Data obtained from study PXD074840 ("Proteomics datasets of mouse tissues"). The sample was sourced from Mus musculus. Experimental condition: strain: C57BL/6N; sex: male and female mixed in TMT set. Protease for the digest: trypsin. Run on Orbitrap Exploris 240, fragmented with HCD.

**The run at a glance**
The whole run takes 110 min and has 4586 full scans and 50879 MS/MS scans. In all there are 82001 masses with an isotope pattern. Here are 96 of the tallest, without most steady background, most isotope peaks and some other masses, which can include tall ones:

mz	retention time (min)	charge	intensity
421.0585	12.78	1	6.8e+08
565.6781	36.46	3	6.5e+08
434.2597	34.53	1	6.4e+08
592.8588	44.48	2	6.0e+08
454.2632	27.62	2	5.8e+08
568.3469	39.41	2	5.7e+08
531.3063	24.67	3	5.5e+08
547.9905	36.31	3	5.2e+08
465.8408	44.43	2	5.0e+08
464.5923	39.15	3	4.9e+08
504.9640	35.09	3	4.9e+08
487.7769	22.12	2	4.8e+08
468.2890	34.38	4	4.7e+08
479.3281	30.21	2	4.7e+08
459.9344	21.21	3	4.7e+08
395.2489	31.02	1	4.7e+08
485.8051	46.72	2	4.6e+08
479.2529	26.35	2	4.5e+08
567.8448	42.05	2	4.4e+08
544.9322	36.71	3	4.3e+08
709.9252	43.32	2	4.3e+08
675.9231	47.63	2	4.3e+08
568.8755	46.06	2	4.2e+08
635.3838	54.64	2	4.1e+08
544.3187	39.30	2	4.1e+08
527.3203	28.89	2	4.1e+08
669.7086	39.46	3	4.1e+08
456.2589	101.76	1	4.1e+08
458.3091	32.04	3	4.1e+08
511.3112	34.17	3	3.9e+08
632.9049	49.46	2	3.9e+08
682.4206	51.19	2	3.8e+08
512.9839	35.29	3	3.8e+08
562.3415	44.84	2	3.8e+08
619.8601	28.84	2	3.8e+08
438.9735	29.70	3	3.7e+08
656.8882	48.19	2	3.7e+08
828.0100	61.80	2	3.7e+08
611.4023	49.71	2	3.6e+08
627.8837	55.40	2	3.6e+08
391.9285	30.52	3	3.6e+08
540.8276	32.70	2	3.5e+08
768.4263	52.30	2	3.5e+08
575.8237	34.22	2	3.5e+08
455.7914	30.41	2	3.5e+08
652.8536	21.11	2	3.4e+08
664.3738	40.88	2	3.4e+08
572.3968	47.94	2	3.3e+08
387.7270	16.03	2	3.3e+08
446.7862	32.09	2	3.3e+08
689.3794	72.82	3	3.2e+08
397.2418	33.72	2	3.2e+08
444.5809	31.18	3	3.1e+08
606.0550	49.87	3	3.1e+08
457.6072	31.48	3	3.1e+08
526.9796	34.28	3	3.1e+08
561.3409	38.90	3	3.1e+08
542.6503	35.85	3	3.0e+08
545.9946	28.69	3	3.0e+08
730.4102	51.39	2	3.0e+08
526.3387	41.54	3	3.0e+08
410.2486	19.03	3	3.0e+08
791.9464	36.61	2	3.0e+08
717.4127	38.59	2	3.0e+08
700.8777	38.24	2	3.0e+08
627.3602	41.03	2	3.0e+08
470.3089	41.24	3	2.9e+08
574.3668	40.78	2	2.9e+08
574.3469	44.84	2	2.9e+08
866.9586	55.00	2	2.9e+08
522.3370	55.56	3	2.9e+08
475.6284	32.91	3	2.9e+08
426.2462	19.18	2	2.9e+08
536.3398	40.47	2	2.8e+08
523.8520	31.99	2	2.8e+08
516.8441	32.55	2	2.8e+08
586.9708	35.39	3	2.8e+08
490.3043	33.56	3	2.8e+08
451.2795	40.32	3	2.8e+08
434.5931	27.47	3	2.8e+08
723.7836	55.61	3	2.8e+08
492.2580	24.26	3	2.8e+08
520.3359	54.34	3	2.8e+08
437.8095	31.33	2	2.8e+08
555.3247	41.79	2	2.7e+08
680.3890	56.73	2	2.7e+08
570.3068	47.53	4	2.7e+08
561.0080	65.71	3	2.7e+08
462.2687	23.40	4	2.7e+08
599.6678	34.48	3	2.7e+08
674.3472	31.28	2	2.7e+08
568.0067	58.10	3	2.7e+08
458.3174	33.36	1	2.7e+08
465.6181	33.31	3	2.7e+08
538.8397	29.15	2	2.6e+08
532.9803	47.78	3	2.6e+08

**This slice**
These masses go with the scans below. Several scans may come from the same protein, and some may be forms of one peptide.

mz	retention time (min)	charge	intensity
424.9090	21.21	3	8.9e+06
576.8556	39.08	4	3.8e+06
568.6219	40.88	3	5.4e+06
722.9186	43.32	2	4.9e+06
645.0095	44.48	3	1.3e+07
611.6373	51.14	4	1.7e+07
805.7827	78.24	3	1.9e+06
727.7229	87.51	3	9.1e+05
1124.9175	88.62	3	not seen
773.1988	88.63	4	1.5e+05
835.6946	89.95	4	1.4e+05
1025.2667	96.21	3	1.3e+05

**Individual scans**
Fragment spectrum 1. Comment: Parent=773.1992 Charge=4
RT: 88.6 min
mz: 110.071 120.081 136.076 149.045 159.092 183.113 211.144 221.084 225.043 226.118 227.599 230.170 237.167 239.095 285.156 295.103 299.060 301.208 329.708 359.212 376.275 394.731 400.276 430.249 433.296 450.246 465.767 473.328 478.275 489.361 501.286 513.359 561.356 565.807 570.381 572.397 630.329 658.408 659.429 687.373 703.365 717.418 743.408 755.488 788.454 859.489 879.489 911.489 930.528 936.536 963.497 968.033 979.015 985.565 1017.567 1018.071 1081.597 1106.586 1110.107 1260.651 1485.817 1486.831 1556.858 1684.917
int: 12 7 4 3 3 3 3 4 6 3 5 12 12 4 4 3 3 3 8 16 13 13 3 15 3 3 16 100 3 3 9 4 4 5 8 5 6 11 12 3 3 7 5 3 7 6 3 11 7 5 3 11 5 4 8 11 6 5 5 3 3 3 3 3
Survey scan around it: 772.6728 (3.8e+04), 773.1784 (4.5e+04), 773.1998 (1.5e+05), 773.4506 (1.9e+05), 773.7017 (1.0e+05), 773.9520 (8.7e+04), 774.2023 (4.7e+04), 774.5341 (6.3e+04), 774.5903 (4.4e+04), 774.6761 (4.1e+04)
Fragment matches: 376.275 y1 +K[TMT6plex], 473.328 y2 +P, 237.167 y2 2+, 572.397 y3 +V, 659.429 y4 +S, 301.208 b1 +[TMT6plex]-A, 400.276 b2 +V, 513.359 b3 +L, 570.381 b4 +G, 717.418 b5 +M[Oxidation], 788.454 b6 +A, 859.489 b7 +A, 930.528 b8 +A, 1485.817 b13, 1556.858 b14 +A, 1684.917 b15 +Q, 911.489 b16 2+ +H, 968.033 b17 2+ +L, 1017.567 b18 2+ +V, 1081.597 b19 2+ +Q, 1110.107 b20 2+ +G, 755.488 y5-NH3, 285.156 internal VQG, 450.246 internal LAQH, 478.275 internal QHLV, 110.071 Imm-H, 230.170 tag ion, 1018.071 b18 2+ isotope, 1486.831 b13 isotope
Putative peptide: [TMT6plex]-AVLGM[Oxidation]AAAAEELLAQHLVQGVISVPK[TMT6plex]
Match confidence: 99%

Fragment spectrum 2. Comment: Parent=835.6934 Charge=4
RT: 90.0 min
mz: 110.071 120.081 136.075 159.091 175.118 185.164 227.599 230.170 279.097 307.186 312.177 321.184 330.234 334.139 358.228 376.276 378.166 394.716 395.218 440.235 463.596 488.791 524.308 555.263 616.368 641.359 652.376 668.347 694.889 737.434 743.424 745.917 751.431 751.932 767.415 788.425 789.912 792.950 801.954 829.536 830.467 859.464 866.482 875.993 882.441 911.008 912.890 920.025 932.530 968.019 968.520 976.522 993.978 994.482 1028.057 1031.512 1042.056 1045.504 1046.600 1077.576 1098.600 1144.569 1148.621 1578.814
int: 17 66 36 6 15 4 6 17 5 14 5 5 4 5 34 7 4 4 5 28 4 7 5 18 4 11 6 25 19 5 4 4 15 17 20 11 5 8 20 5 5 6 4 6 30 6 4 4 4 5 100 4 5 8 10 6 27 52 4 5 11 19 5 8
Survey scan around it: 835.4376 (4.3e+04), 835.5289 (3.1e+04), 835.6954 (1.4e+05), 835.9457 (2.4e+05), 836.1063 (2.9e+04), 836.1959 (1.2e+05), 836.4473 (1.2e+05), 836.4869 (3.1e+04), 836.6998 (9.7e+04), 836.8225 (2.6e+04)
Fragment matches: 175.118 y1 +R, 312.177 y2 +H, 440.235 y3 +Q, 555.263 y4 +D, 668.347 y5 +L, 767.415 y6 +V, 882.441 y7 +D, 1045.504 y8 +Y, 1144.569 y9 +V, 358.228 b1 +[TMT6plex]-Q, 641.359 b3 +PW, 788.425 b4 +F, 859.464 b5 +A, 1031.512 b7 +GD, 694.889 b8 2+ +K[TMT6plex], 751.431 b9 2+ +I, 801.954 b10 2+ +T, 911.008 b12 2+ +FA, 968.520 b13 2+ +D, 1042.056 b14 2+ +F, 1098.600 b15 2+ +L, 792.950 b10-H2O 2+, 866.482 b11-H2O 2+, 330.234 a1, 279.097 internal YD, 334.139 internal FAD, 378.166 internal VYD, 110.071 Imm-H, 120.081 Imm-F, 136.075 Imm-Y, 159.091 Imm-W, 230.170 tag ion, 751.932 b9 2+ isotope
Putative peptide: [TMT6plex]-QPWFAGDK[TMT6plex]ITFADFLVYDVLDQHR
Match confidence: 99%

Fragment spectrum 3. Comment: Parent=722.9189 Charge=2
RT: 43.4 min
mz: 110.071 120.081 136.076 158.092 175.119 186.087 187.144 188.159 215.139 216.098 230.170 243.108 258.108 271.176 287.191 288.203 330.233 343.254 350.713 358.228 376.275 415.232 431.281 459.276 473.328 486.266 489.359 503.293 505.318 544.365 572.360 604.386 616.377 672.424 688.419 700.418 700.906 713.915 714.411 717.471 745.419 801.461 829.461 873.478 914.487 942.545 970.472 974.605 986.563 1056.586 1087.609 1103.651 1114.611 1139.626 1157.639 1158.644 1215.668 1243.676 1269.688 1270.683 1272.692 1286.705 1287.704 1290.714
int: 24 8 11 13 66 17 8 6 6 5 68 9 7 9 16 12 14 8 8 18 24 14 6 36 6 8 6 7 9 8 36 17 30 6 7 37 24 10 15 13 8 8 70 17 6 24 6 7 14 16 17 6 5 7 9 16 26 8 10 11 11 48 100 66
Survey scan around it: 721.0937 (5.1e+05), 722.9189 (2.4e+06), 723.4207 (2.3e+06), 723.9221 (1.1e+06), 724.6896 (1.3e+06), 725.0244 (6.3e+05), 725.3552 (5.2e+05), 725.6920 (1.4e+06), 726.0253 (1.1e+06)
Fragment matches: 175.119 y1 +R, 288.203 y2 +I, 503.293 y4 +NT, 616.377 y5 +L, 745.419 y6 +E, 873.478 y7 +Q, 986.563 y8 +I, 1087.609 y9 +T, 1158.644 y10 +A, 287.191 b1 +[TMT6plex]-G, 358.228 b2 +A, 459.276 b3 +T, 572.360 b4 +I, 700.418 b5 +Q, 829.461 b6 +E, 942.545 b7 +L, 1056.586 b8 +N, 1157.639 b9 +T, 158.092 y1-NH3, 271.176 y2-NH3, 486.266 y4-NH3, 1139.626 b9-H2O, 330.233 a2, 431.281 a3, 544.365 a4, 672.424 a5, 801.461 a6, 713.915 p-H2O 2+, 714.411 p-NH3 2+, 187.144 internal TI-CO, 215.139 internal TI, 216.098 internal NT, 258.108 internal QE, 230.170 tag ion
Putative peptide: [TMT6plex]-GATIQELNTIR
Match confidence: 99%

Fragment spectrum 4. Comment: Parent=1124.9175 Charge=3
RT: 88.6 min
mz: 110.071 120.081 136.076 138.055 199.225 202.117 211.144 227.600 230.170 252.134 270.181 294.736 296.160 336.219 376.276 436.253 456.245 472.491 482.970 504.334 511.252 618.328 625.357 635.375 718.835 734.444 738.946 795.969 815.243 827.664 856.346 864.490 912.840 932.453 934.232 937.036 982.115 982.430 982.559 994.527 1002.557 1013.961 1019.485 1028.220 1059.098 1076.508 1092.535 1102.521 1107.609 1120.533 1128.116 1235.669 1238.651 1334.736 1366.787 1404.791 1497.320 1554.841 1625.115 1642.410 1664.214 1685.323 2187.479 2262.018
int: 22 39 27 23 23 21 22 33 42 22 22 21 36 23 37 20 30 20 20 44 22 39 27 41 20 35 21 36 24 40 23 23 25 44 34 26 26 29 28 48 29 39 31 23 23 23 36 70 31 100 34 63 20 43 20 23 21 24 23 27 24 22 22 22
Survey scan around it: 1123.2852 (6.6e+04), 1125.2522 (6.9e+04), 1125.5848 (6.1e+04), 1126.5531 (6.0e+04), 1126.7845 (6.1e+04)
Fragment matches: 376.276 y1 +K[TMT6plex], 504.334 y2 +Q, 635.375 y3 +M, 734.444 y4 +V, 994.527 y6 +ME, 1107.609 y7 +L, 1235.669 y9 +GA, 1334.736 y10 +V, 618.328 b4, 932.453 b7 +GQE, 1019.485 b8 +S, 1120.533 b9 +T, 1102.521 b9-H2O, 1092.535 a9, 270.181 internal GIV, 296.160 internal TPP, 456.245 internal PTSGI, 511.252 internal PAPTSG, 230.170 tag ion
Putative peptide: [TMT6plex]-SVSDGQESTPPTPAPTSGIVGALMEVMQK[TMT6plex]
Match confidence: 90%

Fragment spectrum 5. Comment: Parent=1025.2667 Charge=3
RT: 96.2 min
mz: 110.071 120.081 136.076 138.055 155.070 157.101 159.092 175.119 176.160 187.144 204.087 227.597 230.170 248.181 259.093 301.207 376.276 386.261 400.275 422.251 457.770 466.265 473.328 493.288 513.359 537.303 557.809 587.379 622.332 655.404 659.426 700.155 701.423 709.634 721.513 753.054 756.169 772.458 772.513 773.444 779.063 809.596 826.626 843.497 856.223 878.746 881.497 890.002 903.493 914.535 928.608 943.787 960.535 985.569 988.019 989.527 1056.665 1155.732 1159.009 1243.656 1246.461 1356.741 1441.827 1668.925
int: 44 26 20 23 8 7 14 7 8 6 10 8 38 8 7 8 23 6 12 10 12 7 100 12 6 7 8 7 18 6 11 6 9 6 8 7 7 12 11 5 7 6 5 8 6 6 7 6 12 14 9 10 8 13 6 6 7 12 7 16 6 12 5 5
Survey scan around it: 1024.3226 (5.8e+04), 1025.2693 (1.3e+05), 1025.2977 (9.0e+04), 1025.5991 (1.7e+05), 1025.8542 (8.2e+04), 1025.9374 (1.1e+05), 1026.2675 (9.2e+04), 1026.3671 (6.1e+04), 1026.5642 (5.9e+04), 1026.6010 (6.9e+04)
Compared with scan 1, this peptide measures about 15.99 Da lighter. Shared peaks include that scan's b1, b2, b3, y1, y2 and y4. Moved by the same mass: that scan's b5 to 701.423, b6 to 772.458, b7 to 843.497, b8 to 914.535, b15 to 1668.925.
Fragment matches: 376.276 y1 +K[TMT6plex], 473.328 y2 +P, 659.426 y4 +SV, 772.513 y5 +I, 928.608 y7 +GV, 1056.665 y8 +Q, 1155.732 y9 +V, 301.207 b1 +[TMT6plex]-A, 400.275 b2 +V, 513.359 b3 +L, 701.423 b5 +GM, 772.458 b6 +A, 843.497 b7 +A, 914.535 b8 +A, 985.569 b9 +A, 1243.656 b11 +EE, 1356.741 b12 +L, 1668.925 b15 +LAQ, 903.493 b16 2+ +H, 259.093 internal EE, 110.071 Imm-H, 230.170 tag ion
Putative peptide: [TMT6plex]-AVLGMAAAAEELLAQHLVQGVISVPK[TMT6plex]
Match confidence: 99%

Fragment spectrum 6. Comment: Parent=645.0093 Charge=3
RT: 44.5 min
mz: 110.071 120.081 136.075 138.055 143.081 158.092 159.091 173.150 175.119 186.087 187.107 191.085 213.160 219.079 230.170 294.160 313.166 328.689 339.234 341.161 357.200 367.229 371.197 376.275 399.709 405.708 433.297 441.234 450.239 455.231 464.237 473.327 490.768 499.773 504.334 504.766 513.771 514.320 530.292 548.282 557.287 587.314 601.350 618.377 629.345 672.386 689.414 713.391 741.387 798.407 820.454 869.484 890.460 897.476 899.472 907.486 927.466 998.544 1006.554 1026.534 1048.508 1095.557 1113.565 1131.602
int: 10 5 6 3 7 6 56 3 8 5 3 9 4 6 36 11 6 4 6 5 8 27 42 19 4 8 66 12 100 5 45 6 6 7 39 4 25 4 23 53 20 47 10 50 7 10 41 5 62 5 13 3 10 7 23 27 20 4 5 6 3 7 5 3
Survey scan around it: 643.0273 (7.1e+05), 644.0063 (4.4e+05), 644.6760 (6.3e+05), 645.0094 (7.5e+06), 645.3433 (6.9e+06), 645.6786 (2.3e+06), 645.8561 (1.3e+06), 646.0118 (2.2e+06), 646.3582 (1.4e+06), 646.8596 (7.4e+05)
Fragment matches: 376.275 y1 +K[TMT6plex], 433.297 y2 +G, 504.334 y3 +A, 618.377 y4 +N, 689.414 y5 +A, 820.454 y6 +M, 907.486 y7 +S, 1006.554 y8 +V, 367.229 b1 +[TMT6plex]-H, 530.292 b2 +Y, 587.314 b3 +G, 294.160 b3 2+, 741.387 b5 +PG, 371.197 b5 2+, 927.466 b6 +W, 464.237 b6 2+, 1026.534 b7 +V, 513.771 b7 2+, 1113.565 b8 +S, 557.287 b8 2+, 601.350 y4-NH3, 672.386 y5-NH3, 890.460 y7-NH3, 455.231 b6-H2O 2+, 504.766 b7-H2O 2+, 1095.557 b8-H2O, 548.282 b8-H2O 2+, 339.234 a1, 713.391 a5, 899.472 a6, 998.544 a7, 158.092 internal AN-CO, 186.087 internal AN, 187.107 internal VS, 191.085 internal SM-CO, 219.079 internal SM, 341.161 internal PGW, 110.071 Imm-H, 136.075 Imm-Y, 159.091 Imm-W, 230.170 tag ion
Putative peptide: [TMT6plex]-HYGPGWVSMANAGK[TMT6plex]
Match confidence: 99%

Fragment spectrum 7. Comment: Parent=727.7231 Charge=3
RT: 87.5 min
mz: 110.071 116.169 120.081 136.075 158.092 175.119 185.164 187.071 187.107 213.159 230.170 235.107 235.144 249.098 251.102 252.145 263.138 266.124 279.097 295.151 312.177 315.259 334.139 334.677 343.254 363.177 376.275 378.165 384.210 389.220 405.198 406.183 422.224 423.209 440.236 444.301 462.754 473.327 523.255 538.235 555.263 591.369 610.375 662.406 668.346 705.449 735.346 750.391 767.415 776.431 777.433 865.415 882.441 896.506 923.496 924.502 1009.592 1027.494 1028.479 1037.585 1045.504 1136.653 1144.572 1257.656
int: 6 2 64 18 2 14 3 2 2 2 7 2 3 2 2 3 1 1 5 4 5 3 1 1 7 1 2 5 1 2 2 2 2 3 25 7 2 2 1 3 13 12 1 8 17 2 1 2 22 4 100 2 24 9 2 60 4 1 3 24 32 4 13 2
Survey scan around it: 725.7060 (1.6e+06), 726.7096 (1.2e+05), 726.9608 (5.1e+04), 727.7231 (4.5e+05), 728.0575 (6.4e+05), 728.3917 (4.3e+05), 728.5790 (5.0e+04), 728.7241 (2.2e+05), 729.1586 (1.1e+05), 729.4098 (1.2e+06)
Relative to scan 2, the neutral mass is about 1158.60 Da lighter. Recurring here: that scan's y2, y3, y4, y5, y6, y7, y8 and y9.
Fragment matches: 175.119 y1 +R, 312.177 y2 +H, 440.236 y3 +Q, 555.263 y4 +D, 668.346 y5 +L, 334.677 y5 2+, 767.415 y6 +V, 384.210 y6 2+, 882.441 y7 +D, 1045.504 y8 +Y, 523.255 y8 2+, 1144.572 y9 +V, 1257.656 y10 +L, 343.254 b1 +[TMT6plex]-I, 444.301 b2 +T, 591.369 b3 +F, 662.406 b4 +A, 777.433 b5 +D, 924.502 b6 +F, 1037.585 b7 +L, 1136.653 b8 +V, 158.092 y1-NH3, 295.151 y2-NH3, 422.224 y3-H2O, 423.209 y3-NH3, 538.235 y4-NH3, 750.391 y6-NH3, 865.415 y7-NH3, 1027.494 y8-H2O, 1028.479 y8-NH3, 315.259 a1, 896.506 a6, 1009.592 a7, 185.164 internal LV-CO, 187.071 internal AD, 213.159 internal LV, 235.144 internal VY-CO, 251.102 internal YD-CO, 263.138 internal VY, 266.124 internal QH, 279.097 internal YD, 334.139 internal FAD, 378.165 internal VYD, 110.071 Imm-H, 120.081 Imm-F, 136.075 Imm-Y, 230.170 tag ion
Putative peptide: [TMT6plex]-ITFADFLVYDVLDQHR
Match confidence: 99%

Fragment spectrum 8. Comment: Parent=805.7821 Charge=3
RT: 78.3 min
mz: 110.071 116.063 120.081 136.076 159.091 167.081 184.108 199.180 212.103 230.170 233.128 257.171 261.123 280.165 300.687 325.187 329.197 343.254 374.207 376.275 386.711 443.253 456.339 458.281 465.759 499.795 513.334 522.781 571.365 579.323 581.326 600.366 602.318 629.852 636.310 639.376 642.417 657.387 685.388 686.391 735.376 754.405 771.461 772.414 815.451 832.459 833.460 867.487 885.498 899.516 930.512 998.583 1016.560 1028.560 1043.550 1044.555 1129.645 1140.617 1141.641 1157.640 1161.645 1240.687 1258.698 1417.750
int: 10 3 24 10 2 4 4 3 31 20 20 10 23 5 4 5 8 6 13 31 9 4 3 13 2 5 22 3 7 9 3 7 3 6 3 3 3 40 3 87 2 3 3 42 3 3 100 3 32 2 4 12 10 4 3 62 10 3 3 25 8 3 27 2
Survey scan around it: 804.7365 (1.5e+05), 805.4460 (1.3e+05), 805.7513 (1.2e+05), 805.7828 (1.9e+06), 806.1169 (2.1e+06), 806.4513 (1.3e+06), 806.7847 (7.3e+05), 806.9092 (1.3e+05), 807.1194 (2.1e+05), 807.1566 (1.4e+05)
Fragment matches: 376.275 y1 +K[TMT6plex], 513.334 y2 +H, 257.171 y2 2+, 600.366 y3 +S, 300.687 y3 2+, 657.387 y4 +G, 329.197 y4 2+, 772.414 y5 +D, 386.711 y5 2+, 885.498 y6 +I, 443.253 y6 2+, 998.583 y7 +L, 499.795 y7 2+, 1161.645 y8 +Y, 581.326 y8 2+, 1258.698 y9 +P, 629.852 y9 2+, 343.254 b1 +[TMT6plex]-L, 458.281 b2 +D, 571.365 b3 +L, 686.391 b4 +D, 833.460 b5 +F, 930.512 b6 +P, 1044.555 b7 +N, 1157.640 b8 +L, 1417.750 b10 +PY, 639.376 y4-H2O, 754.405 y5-H2O, 867.487 y6-H2O, 1240.687 y9-H2O, 815.451 b5-H2O, 1140.617 b8-NH3, 1016.560 a7, 1129.645 a8, 184.108 internal PN-CO, 212.103 internal PN, 233.128 internal PY-CO, 261.123 internal PY, 325.187 internal PNL, 374.207 internal LPY, 602.318 internal PYLID, 110.071 Imm-H, 120.081 Imm-F, 136.076 Imm-Y, 230.170 tag ion
Putative peptide: [TMT6plex]-LDLDFPNLPYLIDGSHK[TMT6plex]
Match confidence: 99%

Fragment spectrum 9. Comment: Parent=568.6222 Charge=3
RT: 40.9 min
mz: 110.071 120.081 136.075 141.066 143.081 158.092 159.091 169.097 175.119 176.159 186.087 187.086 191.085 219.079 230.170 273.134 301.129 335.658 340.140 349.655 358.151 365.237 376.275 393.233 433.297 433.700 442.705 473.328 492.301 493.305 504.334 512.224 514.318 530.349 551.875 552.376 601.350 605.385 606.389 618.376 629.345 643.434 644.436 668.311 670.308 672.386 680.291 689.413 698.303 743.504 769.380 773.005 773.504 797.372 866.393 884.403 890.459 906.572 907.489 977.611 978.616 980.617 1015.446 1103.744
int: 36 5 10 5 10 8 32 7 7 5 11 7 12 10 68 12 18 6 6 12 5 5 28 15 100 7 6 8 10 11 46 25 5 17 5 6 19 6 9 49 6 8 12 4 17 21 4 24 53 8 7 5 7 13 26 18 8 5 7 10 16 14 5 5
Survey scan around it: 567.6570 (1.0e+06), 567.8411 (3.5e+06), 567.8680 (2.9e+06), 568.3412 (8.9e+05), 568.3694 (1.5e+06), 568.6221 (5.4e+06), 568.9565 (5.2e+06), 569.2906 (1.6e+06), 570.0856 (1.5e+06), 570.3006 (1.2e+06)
Relative to scan 6, this peptide measures about 229.16 Da lighter. Recurring here: that scan's y1, y2, y3, y4, y5 and y7. Shifted by that mass, divided by the ion's charge: that scan's b2 to 301.129, b3 to 358.151, b5 to 512.224, b6 to 698.303, b6 2+ to 349.655.
Fragment matches: 376.275 y1 +K[TMT6plex], 433.297 y2 +G, 504.334 y3 +A, 618.376 y4 +N, 689.413 y5 +A, 907.489 y7 +SM, 301.129 b2 +HY, 358.151 b3 +G, 512.224 b5 +PG, 698.303 b6 +W, 349.655 b6 2+, 797.372 b7 +V, 884.403 b8 +S, 442.705 b8 2+, 1015.446 b9 +M, 601.350 y4-NH3, 672.386 y5-NH3, 890.459 y7-NH3, 340.140 b3-H2O, 680.291 b6-H2O, 866.393 b8-H2O, 433.700 b8-H2O 2+, 273.134 a2, 670.308 a6, 769.380 a7, 158.092 internal AN-CO, 186.087 internal AN, 191.085 internal SM-CO, 219.079 internal SM, 110.071 Imm-H, 136.075 Imm-Y, 159.091 Imm-W, 230.170 tag ion
Putative peptide: HYGPGWVSMANAGK[TMT6plex]
Match confidence: 99%

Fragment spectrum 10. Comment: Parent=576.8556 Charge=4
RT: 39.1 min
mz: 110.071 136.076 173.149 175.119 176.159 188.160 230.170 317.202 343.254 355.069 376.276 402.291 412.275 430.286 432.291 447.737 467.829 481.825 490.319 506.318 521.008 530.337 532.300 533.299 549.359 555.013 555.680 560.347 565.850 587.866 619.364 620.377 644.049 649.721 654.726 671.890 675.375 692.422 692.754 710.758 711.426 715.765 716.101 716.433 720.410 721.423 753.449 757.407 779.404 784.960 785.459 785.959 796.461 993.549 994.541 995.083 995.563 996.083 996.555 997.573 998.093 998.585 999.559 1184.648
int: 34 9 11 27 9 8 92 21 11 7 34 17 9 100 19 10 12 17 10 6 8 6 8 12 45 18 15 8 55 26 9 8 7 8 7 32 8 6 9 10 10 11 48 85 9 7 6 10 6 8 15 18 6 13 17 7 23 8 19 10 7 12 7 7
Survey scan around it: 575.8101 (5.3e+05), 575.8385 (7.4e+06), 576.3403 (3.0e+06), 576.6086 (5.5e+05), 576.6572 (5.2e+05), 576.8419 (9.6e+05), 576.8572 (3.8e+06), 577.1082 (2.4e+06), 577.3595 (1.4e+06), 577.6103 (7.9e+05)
Fragment matches: 376.276 y1 +K[TMT6plex], 490.319 y2 +N, 619.364 y3 +E, 565.850 y6 2+ +GK[TMT6plex]P, 671.890 y8 2+ +PD, 721.423 y9 2+ +V, 654.726 y11 3+ +YK[TMT6plex], 343.254 b1 +[TMT6plex]-L, 506.318 b2 +Y, 432.291 b3 2+ +K[TMT6plex], 481.825 b4 2+ +V, 587.866 b6 2+ +PD, 530.337 b8 3+ +GK[TMT6plex], 136.076 Imm-Y, 230.170 tag ion
Putative peptide: [TMT6plex]-LYK[TMT6plex]VPDGK[TMT6plex]PENK[TMT6plex]
Match confidence: 99%

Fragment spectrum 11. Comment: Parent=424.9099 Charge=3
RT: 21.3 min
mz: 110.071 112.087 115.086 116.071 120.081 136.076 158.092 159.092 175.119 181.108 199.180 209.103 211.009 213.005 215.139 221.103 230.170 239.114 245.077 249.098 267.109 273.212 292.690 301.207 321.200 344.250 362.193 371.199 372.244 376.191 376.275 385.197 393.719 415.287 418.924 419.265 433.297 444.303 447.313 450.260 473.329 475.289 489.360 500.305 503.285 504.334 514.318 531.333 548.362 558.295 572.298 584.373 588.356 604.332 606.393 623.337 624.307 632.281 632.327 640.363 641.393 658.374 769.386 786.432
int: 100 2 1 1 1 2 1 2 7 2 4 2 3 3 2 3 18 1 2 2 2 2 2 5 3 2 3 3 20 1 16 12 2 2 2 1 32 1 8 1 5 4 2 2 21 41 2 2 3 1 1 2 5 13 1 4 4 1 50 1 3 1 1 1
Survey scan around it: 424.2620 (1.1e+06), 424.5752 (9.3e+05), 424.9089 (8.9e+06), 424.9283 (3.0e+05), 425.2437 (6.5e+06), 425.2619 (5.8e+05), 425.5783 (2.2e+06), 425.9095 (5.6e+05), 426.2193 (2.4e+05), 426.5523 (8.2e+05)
Fragment matches: 376.275 y1 +K[TMT6plex], 433.297 y2 +G, 504.334 y3 +A, 641.393 y4 +H, 321.200 y4 2+, 301.207 b1 +[TMT6plex]-A, 372.244 b2 +A, 503.285 b3 +M, 632.327 b4 +E, 769.386 b5 +H, 385.197 b5 2+, 415.287 y2-H2O, 376.191 b5-H2O 2+, 273.212 a1, 344.250 a2, 475.289 a3, 604.332 a4, 181.108 internal HA-CO, 209.103 internal HA, 239.114 internal EH-CO, 249.098 internal EH-H2O, 267.109 internal EH, 110.071 Imm-H, 230.170 tag ion
Putative peptide: [TMT6plex]-AAMEHAGK[TMT6plex]
Match confidence: 99%

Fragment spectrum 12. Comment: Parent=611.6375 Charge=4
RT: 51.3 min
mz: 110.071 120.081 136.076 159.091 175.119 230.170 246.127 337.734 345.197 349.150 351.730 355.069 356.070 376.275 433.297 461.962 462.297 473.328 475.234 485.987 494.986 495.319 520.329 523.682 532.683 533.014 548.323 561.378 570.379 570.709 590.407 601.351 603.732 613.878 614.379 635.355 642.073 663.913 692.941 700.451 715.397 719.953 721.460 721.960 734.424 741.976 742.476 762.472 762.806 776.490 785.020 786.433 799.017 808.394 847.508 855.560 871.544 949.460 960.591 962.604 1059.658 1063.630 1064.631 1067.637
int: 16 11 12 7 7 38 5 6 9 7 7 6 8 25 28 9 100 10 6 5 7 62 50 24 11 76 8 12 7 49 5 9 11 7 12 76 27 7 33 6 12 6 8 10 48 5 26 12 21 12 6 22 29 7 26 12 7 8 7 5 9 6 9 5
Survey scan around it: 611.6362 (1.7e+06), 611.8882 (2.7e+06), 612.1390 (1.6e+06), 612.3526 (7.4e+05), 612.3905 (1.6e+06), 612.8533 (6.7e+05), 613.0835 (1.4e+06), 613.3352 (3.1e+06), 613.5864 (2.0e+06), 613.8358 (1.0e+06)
Fragment matches: 376.275 y1 +K[TMT6plex], 433.297 y2 +G, 520.329 y3 +S, 635.355 y4 +D, 734.424 y5 +V, 847.508 y6 +I, 960.591 y7 +I, 1059.658 y8 +V, 871.544 y12 2+, 700.451 y13 3+ +K[TMT6plex], 345.197 b1 +[TMT6plex]-D, 351.730 b2 2+ +K[TMT6plex], 692.941 b6 2+, 462.297 b6 3+, 742.476 b7 2+ +V, 495.319 b7 3+, 799.017 b8 2+ +I, 533.014 b8 3+, 855.560 b9 2+ +I, 570.709 b9 3+, 603.732 b10 3+ +V, 962.604 b11 2+ +D, 642.073 b11 3+, 230.170 tag ion
Putative peptide: [TMT6plex]-DK[TMT6plex]PLK[TMT6plex]DVIIVDSGK[TMT6plex]
Match confidence: 99%

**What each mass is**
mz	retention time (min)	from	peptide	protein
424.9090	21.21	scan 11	[TMT6plex]-AAMEHAGK[TMT6plex]	Glyctk
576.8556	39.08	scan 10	[TMT6plex]-LYK[TMT6plex]VPDGK[TMT6plex]PENK[TMT6plex]	Ppa2
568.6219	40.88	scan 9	HYGPGWVSMANAGK[TMT6plex]	Ppib
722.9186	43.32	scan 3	[TMT6plex]-GATIQELNTIR	Glyctk
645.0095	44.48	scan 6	[TMT6plex]-HYGPGWVSMANAGK[TMT6plex]	Ppib
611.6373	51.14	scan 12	[TMT6plex]-DK[TMT6plex]PLK[TMT6plex]DVIIVDSGK[TMT6plex]	Ppib
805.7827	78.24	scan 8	[TMT6plex]-LDLDFPNLPYLIDGSHK[TMT6plex]	Gstm6
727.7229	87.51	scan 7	[TMT6plex]-ITFADFLVYDVLDQHR	Gstm6
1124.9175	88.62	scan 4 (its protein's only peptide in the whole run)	[TMT6plex]-SVSDGQESTPPTPAPTSGIVGALMEVMQK[TMT6plex]	Wasl (rests on one peptide)
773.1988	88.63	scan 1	[TMT6plex]-AVLGM[Oxidation]AAAAEELLAQHLVQGVISVPK[TMT6plex]	Glyctk
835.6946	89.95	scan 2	[TMT6plex]-QPWFAGDK[TMT6plex]ITFADFLVYDVLDQHR	Gstm6
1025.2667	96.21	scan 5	[TMT6plex]-AVLGMAAAAEELLAQHLVQGVISVPK[TMT6plex]	Glyctk

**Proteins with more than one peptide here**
- Scans 1, 3, 5 and 11: 3 peptides of Glycerate kinase (Glyctk, Q8QZY2). These scans cover residues 89-114, 118-125 and 206-216 of its 523 residues.
- Scans 2, 7 and 8: 3 peptides of Glutathione S-transferase Mu 6 (Gstm6, O35660). These scans cover residues 53-69 and 145-168 of its 218 residues.
- Scans 6, 9 and 12: 2 peptides of Peptidyl-prolyl cis-trans isomerase B (Ppib, P24369). These scans cover residues 132-145 and 191-204 of its 216 residues.